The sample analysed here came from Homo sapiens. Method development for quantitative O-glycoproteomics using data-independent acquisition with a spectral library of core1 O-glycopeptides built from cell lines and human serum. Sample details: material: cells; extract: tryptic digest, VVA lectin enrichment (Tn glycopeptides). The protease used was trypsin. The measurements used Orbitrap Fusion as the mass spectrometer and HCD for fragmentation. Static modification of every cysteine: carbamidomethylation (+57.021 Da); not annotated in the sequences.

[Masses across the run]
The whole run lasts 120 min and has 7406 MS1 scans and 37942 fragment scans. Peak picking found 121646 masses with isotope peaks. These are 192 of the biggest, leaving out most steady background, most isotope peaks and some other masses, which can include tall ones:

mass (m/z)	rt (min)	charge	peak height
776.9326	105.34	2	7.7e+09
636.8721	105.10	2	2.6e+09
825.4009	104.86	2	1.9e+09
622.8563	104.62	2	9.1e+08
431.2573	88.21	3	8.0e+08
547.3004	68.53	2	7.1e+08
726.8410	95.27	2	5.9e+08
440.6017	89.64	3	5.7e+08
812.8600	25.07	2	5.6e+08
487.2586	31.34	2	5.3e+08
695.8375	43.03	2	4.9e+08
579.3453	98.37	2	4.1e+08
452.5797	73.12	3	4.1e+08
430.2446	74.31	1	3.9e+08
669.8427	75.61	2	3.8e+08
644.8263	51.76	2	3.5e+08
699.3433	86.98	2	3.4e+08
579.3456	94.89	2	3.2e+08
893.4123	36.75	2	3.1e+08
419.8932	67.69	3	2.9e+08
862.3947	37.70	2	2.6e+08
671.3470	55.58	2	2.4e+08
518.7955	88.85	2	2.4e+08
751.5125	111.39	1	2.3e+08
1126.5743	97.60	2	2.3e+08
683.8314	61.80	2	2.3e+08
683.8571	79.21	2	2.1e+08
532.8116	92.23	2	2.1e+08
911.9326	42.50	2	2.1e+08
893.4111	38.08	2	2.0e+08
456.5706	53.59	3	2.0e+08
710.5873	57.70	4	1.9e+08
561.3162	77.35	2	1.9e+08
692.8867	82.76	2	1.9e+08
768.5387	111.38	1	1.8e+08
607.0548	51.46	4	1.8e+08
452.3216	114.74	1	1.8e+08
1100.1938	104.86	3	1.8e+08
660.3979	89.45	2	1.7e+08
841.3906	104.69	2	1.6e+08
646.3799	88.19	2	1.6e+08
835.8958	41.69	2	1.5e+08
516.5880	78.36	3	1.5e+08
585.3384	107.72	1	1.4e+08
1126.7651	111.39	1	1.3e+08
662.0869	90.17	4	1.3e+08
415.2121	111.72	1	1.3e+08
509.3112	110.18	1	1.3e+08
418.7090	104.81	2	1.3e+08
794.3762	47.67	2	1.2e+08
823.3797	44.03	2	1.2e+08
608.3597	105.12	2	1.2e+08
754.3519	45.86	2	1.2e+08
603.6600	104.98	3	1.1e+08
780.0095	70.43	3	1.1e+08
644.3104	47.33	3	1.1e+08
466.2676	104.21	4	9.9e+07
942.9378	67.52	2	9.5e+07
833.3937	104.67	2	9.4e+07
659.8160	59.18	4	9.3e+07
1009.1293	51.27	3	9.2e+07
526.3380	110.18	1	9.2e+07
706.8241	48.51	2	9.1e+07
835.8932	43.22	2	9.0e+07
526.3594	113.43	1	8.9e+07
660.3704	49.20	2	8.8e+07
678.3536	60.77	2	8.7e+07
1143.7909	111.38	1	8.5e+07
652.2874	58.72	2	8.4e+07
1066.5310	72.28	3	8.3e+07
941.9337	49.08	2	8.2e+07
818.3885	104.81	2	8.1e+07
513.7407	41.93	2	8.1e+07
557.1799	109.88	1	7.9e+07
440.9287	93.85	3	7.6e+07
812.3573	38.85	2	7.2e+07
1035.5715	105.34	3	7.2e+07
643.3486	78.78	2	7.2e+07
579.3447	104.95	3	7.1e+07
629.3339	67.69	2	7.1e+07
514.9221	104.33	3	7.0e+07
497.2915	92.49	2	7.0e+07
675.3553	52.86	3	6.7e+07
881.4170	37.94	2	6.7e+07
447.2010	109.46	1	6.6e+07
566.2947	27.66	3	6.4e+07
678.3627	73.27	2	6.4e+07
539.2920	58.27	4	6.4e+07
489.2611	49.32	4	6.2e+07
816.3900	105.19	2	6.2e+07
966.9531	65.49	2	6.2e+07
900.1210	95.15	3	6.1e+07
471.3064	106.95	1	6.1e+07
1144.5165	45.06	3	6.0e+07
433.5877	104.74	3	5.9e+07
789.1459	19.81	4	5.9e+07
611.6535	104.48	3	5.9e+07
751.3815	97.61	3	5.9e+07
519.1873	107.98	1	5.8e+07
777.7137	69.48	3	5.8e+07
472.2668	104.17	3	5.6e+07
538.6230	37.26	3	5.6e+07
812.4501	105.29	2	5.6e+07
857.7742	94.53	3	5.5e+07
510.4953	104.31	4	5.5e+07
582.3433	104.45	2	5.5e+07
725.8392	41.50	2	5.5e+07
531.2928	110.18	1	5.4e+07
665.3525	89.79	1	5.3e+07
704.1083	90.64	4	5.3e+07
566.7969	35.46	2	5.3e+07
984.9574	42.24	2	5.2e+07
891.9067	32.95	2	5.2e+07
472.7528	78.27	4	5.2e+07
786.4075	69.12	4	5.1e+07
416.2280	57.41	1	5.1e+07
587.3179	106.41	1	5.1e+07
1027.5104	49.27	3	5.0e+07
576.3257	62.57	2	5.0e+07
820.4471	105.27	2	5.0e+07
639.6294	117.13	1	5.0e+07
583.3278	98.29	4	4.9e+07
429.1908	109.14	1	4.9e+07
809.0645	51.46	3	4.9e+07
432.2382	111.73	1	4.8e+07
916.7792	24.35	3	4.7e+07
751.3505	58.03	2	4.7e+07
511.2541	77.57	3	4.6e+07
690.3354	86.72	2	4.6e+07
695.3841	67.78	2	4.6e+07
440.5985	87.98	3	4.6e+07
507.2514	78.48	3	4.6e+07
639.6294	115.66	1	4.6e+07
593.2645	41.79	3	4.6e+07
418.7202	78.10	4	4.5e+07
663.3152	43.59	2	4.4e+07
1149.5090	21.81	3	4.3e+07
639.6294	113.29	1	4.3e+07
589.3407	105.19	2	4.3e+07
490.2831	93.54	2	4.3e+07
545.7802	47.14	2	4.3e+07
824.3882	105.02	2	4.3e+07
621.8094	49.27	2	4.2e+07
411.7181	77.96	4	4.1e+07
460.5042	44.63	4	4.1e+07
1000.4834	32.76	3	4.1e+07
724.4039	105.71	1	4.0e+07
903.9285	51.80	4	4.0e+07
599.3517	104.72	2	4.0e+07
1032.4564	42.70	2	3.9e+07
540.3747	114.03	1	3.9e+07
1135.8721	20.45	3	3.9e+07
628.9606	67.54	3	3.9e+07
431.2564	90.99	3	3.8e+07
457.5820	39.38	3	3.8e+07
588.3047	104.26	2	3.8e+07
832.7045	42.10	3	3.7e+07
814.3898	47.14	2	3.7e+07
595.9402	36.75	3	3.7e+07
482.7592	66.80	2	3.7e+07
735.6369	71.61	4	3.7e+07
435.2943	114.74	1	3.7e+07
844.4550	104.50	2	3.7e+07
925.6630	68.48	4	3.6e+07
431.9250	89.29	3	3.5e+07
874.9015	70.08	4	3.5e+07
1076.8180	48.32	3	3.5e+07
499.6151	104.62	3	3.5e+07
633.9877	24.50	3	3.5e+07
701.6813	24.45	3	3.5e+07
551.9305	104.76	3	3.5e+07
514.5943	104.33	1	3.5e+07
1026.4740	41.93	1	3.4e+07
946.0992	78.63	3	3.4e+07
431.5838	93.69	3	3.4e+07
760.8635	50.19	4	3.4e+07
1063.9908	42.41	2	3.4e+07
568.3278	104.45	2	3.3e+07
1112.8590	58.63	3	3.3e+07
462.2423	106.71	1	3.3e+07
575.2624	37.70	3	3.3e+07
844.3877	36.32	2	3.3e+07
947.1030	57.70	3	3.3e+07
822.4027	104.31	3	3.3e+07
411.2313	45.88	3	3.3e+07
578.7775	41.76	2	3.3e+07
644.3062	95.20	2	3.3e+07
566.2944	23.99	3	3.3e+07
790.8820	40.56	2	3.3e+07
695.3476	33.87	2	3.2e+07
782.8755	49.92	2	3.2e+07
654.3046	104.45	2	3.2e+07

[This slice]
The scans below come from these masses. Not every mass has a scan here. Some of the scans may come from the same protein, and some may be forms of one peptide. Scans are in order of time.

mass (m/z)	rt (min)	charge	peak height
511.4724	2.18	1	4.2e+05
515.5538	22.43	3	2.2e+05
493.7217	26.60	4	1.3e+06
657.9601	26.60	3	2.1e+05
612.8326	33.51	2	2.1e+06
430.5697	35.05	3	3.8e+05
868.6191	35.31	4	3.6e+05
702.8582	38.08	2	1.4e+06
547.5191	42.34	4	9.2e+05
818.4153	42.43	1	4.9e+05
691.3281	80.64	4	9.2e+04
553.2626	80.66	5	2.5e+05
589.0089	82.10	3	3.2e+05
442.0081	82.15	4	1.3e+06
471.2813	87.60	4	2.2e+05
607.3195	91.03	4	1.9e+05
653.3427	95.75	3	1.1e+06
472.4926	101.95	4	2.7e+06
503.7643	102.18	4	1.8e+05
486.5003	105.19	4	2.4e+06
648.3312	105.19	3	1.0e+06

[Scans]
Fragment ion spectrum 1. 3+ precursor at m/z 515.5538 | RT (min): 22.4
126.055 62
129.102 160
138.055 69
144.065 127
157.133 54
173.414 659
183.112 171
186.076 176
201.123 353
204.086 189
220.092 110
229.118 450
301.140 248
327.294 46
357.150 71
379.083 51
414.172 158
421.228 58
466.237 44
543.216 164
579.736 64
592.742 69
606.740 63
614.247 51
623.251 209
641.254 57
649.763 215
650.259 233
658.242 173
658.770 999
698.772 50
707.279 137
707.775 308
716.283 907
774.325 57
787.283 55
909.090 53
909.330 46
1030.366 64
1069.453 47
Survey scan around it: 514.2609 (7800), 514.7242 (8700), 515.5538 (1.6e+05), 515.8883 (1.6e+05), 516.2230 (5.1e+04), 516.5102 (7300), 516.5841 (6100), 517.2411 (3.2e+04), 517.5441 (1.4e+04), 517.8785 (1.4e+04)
Peptide call: IDASKNEEDEGHSN 99%
From: Heterogeneous nuclear ribonucleoprotein D0 (HNRNPD, Q14103)
Matched peaks: {"y12^2+": 658.770, "y13^2+": 716.283, "b2": 229.118, "a2": 201.123, "y13-NH3^2+": 707.775, "y12-NH3^2+": 650.259, "y12-H2O^2+": 649.763, "y11^2+": 623.251, "y6": 658.242, "y5": 543.216, "y4": 414.172, "y13-H2O^2+": 707.279, "y2": 220.092, "y3": 357.150, "y10^2+": 579.736, "y9": 1030.366, "y7": 787.283, "y11-H2O^2+": 614.247}

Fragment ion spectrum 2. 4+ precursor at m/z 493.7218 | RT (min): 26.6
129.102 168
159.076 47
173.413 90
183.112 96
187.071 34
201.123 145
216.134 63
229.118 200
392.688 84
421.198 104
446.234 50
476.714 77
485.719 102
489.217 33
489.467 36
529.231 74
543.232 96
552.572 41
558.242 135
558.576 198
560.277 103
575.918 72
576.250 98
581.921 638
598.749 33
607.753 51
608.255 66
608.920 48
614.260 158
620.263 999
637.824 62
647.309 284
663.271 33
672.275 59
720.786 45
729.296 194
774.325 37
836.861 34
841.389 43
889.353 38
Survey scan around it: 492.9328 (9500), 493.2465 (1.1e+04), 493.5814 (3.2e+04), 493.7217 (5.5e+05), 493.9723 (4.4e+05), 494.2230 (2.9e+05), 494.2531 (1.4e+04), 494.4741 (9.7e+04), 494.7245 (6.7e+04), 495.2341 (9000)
Against scan 1, this peptide measures about 427.22 Da heavier. Recurring here: that scan's b2. Shifted by that mass, divided by the ion's charge: that scan's y2 to 647.309 (y6 here), y4 to 841.389 (y8 here), y11^2+ to 836.861 (y15^2+ here).
Peptide call: IDASKNEEDEGHSNSSPR 99%
From: Heterogeneous nuclear ribonucleoprotein D0 (HNRNPD, Q14103)
Matched peaks: {"y17^3+": 620.263, "y16^3+": 581.921, "y6": 647.309, "b2": 229.118, "y15^3+ M+1": 558.576, "y13^2+": 729.296, "a2": 201.123, "y15^3+": 558.242, "y8^2+": 421.198, "y5": 560.277, "y9^2+": 485.719, "y10^2+": 543.232, "y7^2+": 392.688, "y9-H2O^2+": 476.714, "y14^3+": 529.231, "y11^2+ M+1": 608.255, "internal-SK": 216.134, "y12^2+": 672.275, "y11^2+": 607.753, "y4": 446.234, "internal-AS": 159.076, "y13-NH3^2+": 720.786, "y8": 841.389, "parent-NH3^4+": 489.467, "internal-DA": 187.071, "y15^2+": 836.861, "parent-H2O^4+": 489.217, "y11-H2O^2+": 598.749}

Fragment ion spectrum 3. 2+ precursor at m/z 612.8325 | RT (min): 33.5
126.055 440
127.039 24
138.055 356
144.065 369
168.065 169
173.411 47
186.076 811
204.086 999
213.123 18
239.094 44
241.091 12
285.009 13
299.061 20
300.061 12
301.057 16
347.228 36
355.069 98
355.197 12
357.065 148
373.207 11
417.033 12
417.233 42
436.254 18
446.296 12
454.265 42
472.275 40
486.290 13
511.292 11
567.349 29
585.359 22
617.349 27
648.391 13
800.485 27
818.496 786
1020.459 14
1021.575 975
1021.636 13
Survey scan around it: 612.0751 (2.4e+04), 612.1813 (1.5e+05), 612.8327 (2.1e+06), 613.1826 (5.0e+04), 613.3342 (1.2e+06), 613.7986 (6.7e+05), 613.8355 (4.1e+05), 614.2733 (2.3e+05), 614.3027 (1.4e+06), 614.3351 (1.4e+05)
Peptide call: VATTVISK with O-linked sugar of composition HexNAc2 (+406.159 Da) (unlocalised) 90%
From: Plasma protease C1 inhibitor (SERPING1, P05155)
Matched peaks: {"ox HexNAc": 204.086, "Y1": 1021.575, "ox HexNAc-H2O": 186.076, "Y0": 818.496, "ox HexNAc fragment": 144.065, "ox HexNAc fragment": 138.055, "ox HexNAc-2H2O": 168.065, "b5-H2O": 454.265, "b5": 472.275, "y3": 347.228, "b6-H2O": 567.349, "b6": 585.359, "y6": 648.391, "y4": 446.296, "b4-H2O": 355.197, "Y1^2+": 511.292, "b4": 373.207}

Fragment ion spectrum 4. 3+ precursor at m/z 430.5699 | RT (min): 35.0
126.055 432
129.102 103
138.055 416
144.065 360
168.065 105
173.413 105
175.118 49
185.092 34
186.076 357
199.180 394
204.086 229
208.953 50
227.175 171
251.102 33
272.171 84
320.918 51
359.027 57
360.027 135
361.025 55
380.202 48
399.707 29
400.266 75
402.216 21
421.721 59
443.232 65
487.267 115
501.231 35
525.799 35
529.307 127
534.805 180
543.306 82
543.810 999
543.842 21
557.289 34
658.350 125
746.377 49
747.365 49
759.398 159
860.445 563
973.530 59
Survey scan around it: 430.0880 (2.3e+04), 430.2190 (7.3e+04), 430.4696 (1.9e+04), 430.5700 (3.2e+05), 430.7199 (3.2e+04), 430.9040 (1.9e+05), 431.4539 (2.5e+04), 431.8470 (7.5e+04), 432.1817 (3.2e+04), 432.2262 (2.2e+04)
Peptide call: LLTTEEKPR plus O-linked sugar of composition HexNAc1 (+203.079 Da), site not determined 90%
From: Proline-rich acidic protein 1 (PRAP1, Q96NZ9)
Matched peaks: {"Y0^2+": 543.810, "y7": 860.445, "ox HexNAc fragment": 138.055, "a2": 199.180, "ox HexNAc fragment": 144.065, "ox HexNAc-H2O": 186.076, "ox HexNAc": 204.086, "b2": 227.175, "y6": 759.398, "y4": 529.307, "y5": 658.350, "y8^2+": 487.267, "ox HexNAc-2H2O": 168.065, "y2": 272.171, "y3": 400.266, "y8": 973.530, "y7-H2O^2+": 421.721, "y1": 175.118, "y6^2+": 380.202}

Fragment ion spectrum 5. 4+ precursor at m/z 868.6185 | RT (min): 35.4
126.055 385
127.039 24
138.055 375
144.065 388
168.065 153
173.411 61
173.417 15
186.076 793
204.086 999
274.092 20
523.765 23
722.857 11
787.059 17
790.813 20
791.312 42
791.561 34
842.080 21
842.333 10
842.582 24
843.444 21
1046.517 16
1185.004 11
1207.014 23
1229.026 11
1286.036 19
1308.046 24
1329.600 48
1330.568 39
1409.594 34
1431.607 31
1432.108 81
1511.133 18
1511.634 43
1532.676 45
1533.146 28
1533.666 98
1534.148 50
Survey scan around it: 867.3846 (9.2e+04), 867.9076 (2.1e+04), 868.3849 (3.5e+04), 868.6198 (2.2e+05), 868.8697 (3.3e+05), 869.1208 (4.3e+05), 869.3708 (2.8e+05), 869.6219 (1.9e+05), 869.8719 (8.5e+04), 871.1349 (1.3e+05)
Peptide call: not identified

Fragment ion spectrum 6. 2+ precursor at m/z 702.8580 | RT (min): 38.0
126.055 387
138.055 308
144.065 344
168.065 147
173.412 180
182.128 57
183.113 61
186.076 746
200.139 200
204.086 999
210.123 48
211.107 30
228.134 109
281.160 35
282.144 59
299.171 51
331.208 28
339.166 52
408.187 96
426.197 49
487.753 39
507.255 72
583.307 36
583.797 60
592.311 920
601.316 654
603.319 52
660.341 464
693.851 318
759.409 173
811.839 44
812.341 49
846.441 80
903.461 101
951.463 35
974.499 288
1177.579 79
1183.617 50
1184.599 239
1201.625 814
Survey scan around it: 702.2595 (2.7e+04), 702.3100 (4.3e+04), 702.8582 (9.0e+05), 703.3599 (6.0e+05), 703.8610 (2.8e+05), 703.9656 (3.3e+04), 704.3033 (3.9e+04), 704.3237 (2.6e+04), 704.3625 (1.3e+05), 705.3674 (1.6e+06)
Peptide call: QVAGSVGGNTGVR with O-linked sugar of composition HexNAc1 (+203.079 Da); the site is not settled 90%
From: Transmembrane protein 132A (TMEM132A, Q24JP5)
Matched peaks: {"ox HexNAc": 204.086, "Y0": 1201.625, "ox HexNAc-H2O": 186.076, "Y0^2+": 601.316, "y7": 660.341, "ox HexNAc fragment": 144.065, "ox HexNAc fragment": 138.055, "y11": 974.499, "a2": 200.139, "y8": 759.409, "ox HexNAc-2H2O": 168.065, "b2": 228.134, "y10": 903.461, "y9": 846.441, "b3-NH3": 282.144, "b4-NH3": 339.166, "y6": 603.319, "b3": 299.171, "b5-NH3": 426.197, "b2-H2O": 210.123, "y11^2+": 487.753, "b3-H2O": 281.160, "b2-NH3": 211.107, "y3": 331.208}

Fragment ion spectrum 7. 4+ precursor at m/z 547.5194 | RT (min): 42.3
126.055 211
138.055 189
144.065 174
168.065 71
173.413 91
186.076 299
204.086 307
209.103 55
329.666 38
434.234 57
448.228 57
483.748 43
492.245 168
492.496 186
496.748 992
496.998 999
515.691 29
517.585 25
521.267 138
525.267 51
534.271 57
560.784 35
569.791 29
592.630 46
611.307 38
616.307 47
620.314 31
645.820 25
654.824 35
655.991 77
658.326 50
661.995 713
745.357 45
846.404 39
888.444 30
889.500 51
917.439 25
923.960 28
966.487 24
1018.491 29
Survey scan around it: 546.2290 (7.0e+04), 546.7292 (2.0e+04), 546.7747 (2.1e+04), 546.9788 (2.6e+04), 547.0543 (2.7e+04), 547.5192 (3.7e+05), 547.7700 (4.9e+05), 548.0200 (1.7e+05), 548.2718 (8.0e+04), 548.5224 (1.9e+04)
Peptide call: HAFRPTNAATATSHSTASR and O-linked sugar of composition HexNAc1 (+203.079 Da), position not fixed by the fragments 90%
From: Pleckstrin homology domain-containing family A member 1 (PLEKHA1, Q9HB21)
Matched peaks: {"Y0^4+ M+1": 496.998, "Y0^4+": 496.748, "Y0^3+": 661.995, "ox HexNAc": 204.086, "ox HexNAc-H2O": 186.076, "ox HexNAc fragment": 138.055, "ox HexNAc fragment": 144.065, "y5": 521.267, "ox HexNAc-2H2O": 168.065, "b8^2+": 448.228, "y4": 434.234, "b10^2+": 534.271, "b2": 209.103, "b10-H2O^2+": 525.267, "y6": 658.326, "y18^3+": 616.307, "y17^3+": 592.630, "y7": 745.357, "b9^2+": 483.748, "y8": 846.404, "y6^2+": 329.666, "b12-H2O^2+": 611.307, "b13-H2O^2+": 654.824, "b11-H2O^2+": 560.784, "b12^2+": 620.314, "y17^2+": 888.444, "y10": 1018.491, "b11^2+": 569.791, "y18^2+": 923.960, "y9": 917.439, "b15^3+": 517.585, "b9": 966.487}

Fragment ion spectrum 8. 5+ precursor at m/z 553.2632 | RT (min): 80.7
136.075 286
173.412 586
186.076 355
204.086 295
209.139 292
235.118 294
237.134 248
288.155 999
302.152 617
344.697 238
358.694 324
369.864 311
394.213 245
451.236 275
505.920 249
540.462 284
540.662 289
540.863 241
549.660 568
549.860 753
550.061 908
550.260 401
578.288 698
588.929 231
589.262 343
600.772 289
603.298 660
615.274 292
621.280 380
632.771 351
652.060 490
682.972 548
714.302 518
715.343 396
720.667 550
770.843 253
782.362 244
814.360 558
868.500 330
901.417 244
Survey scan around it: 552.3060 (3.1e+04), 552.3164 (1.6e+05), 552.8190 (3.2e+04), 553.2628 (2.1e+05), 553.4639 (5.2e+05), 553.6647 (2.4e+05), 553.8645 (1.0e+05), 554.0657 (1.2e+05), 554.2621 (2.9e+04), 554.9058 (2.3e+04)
Peptide call: GTHHGLLANPHSIYSEM[Oxidation]WHTQSSR 99%
From: Iron-sulfur clusters transporter ABCB7, mitochondrial (ABCB7, O75027)
Matched peaks: {"parent-NH3^5+ M+1": 550.061, "parent-NH3^5+": 549.860, "y5": 578.288, "b6": 603.298, "b6^2+": 302.152, "parent-H2O^5+": 549.660, "y13^2+": 814.360, "y18^3+": 720.667, "y17^3+": 682.972, "y11^2+": 714.302, "parent-NH3^5+ M+2": 550.260, "y6": 715.343, "y15^3+": 621.280, "y10^2+": 632.771, "y14^3+ M+1": 589.262, "b7^2+": 358.694, "internal-PH": 235.118, "parent-CH4SO^5+ M+1": 540.662, "y10-CH4SO^2+": 600.772, "imm Y": 136.075, "parent-CH4SO^5+": 540.462, "b9^2+": 451.236, "y12^2+": 770.843, "b8^2+": 394.213, "y13-CH4SO^2+": 782.362, "y7": 901.417, "parent-CH4SO^5+ M+2": 540.863, "y14^3+": 588.929}

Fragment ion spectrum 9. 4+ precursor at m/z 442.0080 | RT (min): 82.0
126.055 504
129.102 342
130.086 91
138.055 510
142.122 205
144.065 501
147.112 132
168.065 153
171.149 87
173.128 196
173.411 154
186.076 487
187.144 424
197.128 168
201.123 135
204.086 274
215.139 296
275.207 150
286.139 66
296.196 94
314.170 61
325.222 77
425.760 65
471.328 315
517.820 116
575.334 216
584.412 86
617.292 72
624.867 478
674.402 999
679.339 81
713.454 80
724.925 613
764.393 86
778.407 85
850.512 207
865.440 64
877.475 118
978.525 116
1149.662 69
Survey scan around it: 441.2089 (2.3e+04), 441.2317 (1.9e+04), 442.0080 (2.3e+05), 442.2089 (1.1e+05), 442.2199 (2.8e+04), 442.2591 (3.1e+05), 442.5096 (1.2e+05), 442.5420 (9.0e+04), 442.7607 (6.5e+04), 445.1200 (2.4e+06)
Peptide call: not identified

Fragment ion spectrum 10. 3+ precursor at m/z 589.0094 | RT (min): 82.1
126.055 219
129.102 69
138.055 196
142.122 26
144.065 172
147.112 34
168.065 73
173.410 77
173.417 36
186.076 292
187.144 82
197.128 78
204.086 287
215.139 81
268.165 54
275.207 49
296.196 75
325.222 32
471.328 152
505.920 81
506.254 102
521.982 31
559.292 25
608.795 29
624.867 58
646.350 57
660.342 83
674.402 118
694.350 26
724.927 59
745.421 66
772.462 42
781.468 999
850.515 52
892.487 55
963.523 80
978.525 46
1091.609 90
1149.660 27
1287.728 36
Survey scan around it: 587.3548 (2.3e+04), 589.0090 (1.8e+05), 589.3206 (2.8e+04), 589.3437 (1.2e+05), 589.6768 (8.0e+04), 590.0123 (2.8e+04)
Peptide call: IT[Glycan:O-HexNAc1]VVDALHEIPVKK 90%
From: Insulin-like growth factor-binding protein 7 (IGFBP7, Q16270)
Matched peaks: {"Y0^2+": 781.468, "ox HexNAc-H2O": 186.076, "ox HexNAc": 204.086, "ox HexNAc fragment": 138.055, "ox HexNAc fragment": 144.065, "y4": 471.328, "y12^2+": 674.402, "b10": 1091.609, "a2": 187.144, "b2": 215.139, "b2-H2O": 197.128, "b3-H2O": 296.196, "ox HexNAc-2H2O": 168.065, "y1-H2O": 129.102, "y13^2+": 724.927, "y11^2+": 624.867, "y7": 850.515, "y2": 275.207, "b9": 978.525, "b12": 1287.728, "y1": 147.112, "internal-PVK": 325.222, "y10": 1149.660}

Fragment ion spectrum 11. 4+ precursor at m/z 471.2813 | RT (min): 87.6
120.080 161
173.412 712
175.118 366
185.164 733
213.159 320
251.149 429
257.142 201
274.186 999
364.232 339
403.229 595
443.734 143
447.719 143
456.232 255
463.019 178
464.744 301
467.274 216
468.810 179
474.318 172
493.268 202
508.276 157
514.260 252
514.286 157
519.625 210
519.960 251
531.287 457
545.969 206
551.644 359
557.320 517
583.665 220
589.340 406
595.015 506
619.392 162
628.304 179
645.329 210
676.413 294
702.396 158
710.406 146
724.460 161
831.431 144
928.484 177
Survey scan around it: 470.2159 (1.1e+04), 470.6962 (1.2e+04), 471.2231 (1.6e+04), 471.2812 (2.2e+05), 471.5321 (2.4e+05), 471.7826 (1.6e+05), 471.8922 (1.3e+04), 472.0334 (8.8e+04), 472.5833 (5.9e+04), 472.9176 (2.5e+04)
Peptide call: VLLHLLKHPSVNQEVR 99%
From: Metal transporter CNNM3 (CNNM3, Q8NE01)
Matched peaks: {"y2": 274.186, "a2": 185.164, "y3": 403.229, "y14^3+": 557.320, "y15^3+": 595.015, "y4": 531.287, "internal-LH": 251.149, "y1": 175.118, "internal-LLH": 364.232, "b2": 213.159, "y8^2+": 464.744, "b12^2+": 676.413, "y8-NH3^2+": 456.232, "y4-NH3": 514.260, "y13^3+ M+1": 519.960, "y5": 645.329, "y13^3+": 519.625, "y4-H2O^2+": 257.142, "b8-H2O^2+": 468.810, "y5-NH3": 628.304, "y8": 928.484, "b11^2+": 619.392, "y12^2+": 710.406, "y7": 831.431}

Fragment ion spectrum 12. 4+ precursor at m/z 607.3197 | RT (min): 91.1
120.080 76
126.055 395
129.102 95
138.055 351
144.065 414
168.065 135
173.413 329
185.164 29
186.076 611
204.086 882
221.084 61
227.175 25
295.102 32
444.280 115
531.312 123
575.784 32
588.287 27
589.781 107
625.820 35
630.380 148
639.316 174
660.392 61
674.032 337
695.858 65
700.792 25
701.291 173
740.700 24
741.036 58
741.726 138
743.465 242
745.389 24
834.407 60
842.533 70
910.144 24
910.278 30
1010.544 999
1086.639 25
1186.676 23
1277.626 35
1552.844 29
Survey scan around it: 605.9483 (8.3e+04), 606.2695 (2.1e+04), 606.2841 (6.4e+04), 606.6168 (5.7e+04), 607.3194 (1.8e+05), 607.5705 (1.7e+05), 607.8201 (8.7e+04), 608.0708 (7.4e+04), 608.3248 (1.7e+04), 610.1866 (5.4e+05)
Peptide call: none found

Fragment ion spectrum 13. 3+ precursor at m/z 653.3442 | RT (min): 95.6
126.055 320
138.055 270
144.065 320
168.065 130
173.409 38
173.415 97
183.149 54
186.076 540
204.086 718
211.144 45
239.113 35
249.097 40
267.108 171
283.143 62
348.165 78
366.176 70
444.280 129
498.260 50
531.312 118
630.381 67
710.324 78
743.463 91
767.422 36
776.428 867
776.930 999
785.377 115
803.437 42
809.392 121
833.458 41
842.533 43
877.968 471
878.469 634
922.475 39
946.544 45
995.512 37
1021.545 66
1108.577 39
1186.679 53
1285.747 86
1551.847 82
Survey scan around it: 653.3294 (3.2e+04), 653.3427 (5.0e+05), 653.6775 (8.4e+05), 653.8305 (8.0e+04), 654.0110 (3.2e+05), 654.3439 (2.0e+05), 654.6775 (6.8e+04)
Peptide call: HEVTGWVLVSPLSK and O-linked sugar of composition HexNAc2 (+406.159 Da), position not fixed by the fragments 90%
From: Insulin-like growth factor-binding protein 7 (IGFBP7, Q16270)
Matched peaks: {"Y0^2+ M+1": 776.930, "Y0^2+": 776.428, "ox HexNAc": 204.086, "Y1^2+ M+1": 878.469, "ox HexNAc-H2O": 186.076, "Y1^2+": 877.968, "ox HexNAc fragment": 144.065, "ox HexNAc fragment": 138.055, "b2": 267.108, "ox HexNAc-2H2O": 168.065, "y4": 444.280, "b7": 809.392, "y5": 531.312, "y7": 743.463, "y12": 1285.747, "Y0": 1551.847, "b6": 710.324, "b3-H2O": 348.165, "b3": 366.176, "y6": 630.381, "b9": 1021.545, "internal-PL-CO": 183.149, "y11": 1186.679, "internal-PL": 211.144, "y8": 842.533, "b2-H2O": 249.097, "b8": 922.475, "b10": 1108.577, "a2": 239.113}

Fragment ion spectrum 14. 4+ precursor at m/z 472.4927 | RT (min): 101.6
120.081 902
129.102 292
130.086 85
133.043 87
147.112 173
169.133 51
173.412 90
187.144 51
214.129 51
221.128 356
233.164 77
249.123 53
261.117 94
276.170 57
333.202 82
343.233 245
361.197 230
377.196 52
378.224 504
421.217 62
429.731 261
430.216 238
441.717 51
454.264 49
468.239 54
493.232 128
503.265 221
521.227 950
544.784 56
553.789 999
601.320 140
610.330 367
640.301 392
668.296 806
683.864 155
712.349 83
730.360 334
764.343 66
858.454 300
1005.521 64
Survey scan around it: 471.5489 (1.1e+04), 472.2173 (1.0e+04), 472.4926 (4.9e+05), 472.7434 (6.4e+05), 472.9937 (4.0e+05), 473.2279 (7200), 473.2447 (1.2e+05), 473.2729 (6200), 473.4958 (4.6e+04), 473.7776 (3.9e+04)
Peptide call: RGFCFITFKEEEPVK 99%
From: Heterogeneous nuclear ribonucleoprotein D0 (HNRNPD, Q14103)
Matched peaks: {"y9^2+": 553.789, "b4": 521.227, "imm F": 120.081, "b5": 668.296, "a5": 640.301, "y10^2+": 610.330, "internal-TF-CO": 221.128, "y6": 730.360, "y7": 858.454, "y1-H2O": 129.102, "y7^2+": 429.731, "y3": 343.233, "b3": 361.197, "y8^2+": 503.265, "y1": 147.112, "y11^2+": 683.864, "y5": 601.320, "a4": 493.232, "b4^2+": 261.117, "imm C(cam)": 133.043, "y1-NH3": 130.086, "y6-H2O": 712.349, "a3": 333.202, "y8": 1005.521, "y7-NH3^2+": 421.217, "internal-FK": 276.170, "y9-H2O^2+": 544.784, "parent-NH3^4+": 468.239, "internal-TF": 249.123, "b2": 214.129, "b7^2+": 441.717, "y4-H2O": 454.264}

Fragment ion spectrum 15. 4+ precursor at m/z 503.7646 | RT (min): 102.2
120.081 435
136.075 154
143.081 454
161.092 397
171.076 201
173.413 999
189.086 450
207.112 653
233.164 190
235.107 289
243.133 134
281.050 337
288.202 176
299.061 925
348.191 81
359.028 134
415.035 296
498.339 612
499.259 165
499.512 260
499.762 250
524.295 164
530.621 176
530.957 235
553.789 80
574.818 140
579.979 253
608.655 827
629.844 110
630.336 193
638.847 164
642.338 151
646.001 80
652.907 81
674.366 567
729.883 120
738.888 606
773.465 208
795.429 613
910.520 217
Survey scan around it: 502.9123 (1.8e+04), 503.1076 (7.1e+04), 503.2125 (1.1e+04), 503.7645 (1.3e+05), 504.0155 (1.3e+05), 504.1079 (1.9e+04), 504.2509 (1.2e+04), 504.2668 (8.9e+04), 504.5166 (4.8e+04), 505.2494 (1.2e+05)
Peptide call: STSFLEAQTHHFQPLLR 99%
From: Isoform 4 of Serine/threonine-protein kinase WNK1 (WNK1, Q9H4A3-5) (or a close relative)
Matched peaks: {"y15^3+": 608.655, "internal-SF-CO": 207.112, "y13^2+": 795.429, "y4": 498.339, "y12^2+": 738.888, "y11^2+": 674.366, "b2": 189.086, "imm F": 120.081, "a2": 161.092, "internal-SF": 235.107, "parent-NH3^4+": 499.512, "parent-NH3^4+ M+1": 499.762, "y13^3+ M+1": 530.957, "y7": 910.520, "y6": 773.465, "b2-H2O": 171.076, "y10-NH3^2+": 630.336, "y13^3+": 530.621, "y2": 288.202, "parent-H2O^4+": 499.259, "y10^2+": 638.847, "y8^2+": 524.295, "y16^3+": 642.338, "y9^2+": 574.818, "internal-LE": 243.133, "y12-H2O^2+": 729.883, "y10-H2O^2+": 629.844, "internal-SFL": 348.191}

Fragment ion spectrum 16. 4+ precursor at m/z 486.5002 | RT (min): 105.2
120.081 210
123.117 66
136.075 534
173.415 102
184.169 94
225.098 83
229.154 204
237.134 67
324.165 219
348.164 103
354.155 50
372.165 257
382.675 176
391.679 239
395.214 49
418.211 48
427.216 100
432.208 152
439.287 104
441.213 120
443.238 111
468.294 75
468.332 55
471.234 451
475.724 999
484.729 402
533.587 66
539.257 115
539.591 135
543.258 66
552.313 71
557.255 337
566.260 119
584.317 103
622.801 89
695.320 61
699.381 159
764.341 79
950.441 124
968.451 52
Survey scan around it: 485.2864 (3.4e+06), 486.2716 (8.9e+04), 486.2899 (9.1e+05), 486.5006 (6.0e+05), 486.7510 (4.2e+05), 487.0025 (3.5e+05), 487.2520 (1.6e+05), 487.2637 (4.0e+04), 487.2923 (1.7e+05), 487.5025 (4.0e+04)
Peptide call: RTHNGESVSYLFSHVPL 99%
From: Ribose-phosphate pyrophosphokinase 1 (PRPS1, P60891) (or a close relative)
Matched peaks: {"b9-H2O^2+": 475.724, "imm Y": 136.075, "internal-FSHV": 471.234, "b9^2+": 484.729, "b10-H2O^2+": 557.255, "internal-FSH": 372.165, "b7^2+": 391.679, "internal-SHV": 324.165, "imm F": 120.081, "y2": 229.154, "b7-H2O^2+": 382.675, "y6": 699.381, "b8-H2O^2+": 432.208, "b14^3+ M+1": 539.591, "b9-H2O": 950.441, "b8^2+": 441.213, "b10^2+": 566.260, "b14^3+": 539.257, "b6^2+": 348.164, "b11^2+": 622.801, "internal-SH": 225.098, "b7-H2O": 764.341, "y5": 552.313, "internal-HV": 237.134, "b6": 695.320, "b9": 968.451, "internal-FSH-H2O": 354.155, "b3": 395.214}

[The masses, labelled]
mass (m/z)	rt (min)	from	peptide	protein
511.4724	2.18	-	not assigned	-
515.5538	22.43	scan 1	IDASKNEEDEGHSN	HNRNPD
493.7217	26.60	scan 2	IDASKNEEDEGHSNSSPR	HNRNPD
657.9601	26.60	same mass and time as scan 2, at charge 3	IDASKNEEDEGHSNSSPR	HNRNPD
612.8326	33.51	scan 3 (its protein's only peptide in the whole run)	VATTVISK with O-linked sugar of composition HexNAc2 (+406.159 Da); the site is not settled	SERPING1 (rests on one peptide)
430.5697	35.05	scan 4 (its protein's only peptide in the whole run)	LLTTEEKPR with O-linked sugar of composition HexNAc1 (+203.079 Da) (unlocalised)	PRAP1 (rests on one peptide)
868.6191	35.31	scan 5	not assigned	-
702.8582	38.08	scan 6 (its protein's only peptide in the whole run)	QVAGSVGGNTGVR and O-linked sugar of composition HexNAc1 (+203.079 Da), position not fixed by the fragments	TMEM132A (rests on one peptide)
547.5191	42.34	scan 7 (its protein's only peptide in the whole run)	HAFRPTNAATATSHSTASR and O-linked sugar of composition HexNAc1 (+203.079 Da), position not fixed by the fragments	PLEKHA1 (rests on one peptide)
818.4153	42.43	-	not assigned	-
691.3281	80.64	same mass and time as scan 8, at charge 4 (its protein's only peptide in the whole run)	GTHHGLLANPHSIYSEM[Oxidation]WHTQSSR	ABCB7 (rests on one peptide)
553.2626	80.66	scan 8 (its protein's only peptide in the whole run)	GTHHGLLANPHSIYSEM[Oxidation]WHTQSSR	ABCB7 (rests on one peptide)
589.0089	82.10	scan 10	IT[Glycan:O-HexNAc1]VVDALHEIPVKK	IGFBP7
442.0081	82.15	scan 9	not assigned	-
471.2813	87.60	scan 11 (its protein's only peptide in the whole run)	VLLHLLKHPSVNQEVR	CNNM3 (rests on one peptide)
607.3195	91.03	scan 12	not assigned	-
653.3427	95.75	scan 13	HEVTGWVLVSPLSK + O-linked sugar of composition HexNAc2 (+406.159 Da) (site open)	IGFBP7
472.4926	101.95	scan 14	RGFCFITFKEEEPVK	HNRNPD
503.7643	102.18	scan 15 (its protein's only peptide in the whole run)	STSFLEAQTHHFQPLLR	WNK1 (or a close relative) (rests on one peptide)
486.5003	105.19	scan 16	RTHNGESVSYLFSHVPL	PRPS1 (or a close relative)
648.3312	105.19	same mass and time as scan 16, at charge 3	RTHNGESVSYLFSHVPL	PRPS1 (or a close relative)

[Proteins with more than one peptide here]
- Scans 1, 2 and 14: 3 peptides of Heterogeneous nuclear ribonucleoprotein D0 (HNRNPD, Q14103). These scans cover residues 68-85 and 223-237 of its 355 residues.
- Scans 10 and 13: 2 peptides of Insulin-like growth factor-binding protein 7 (IGFBP7, Q16270). These scans cover residues 227-240 and 263-276 of its 282 residues.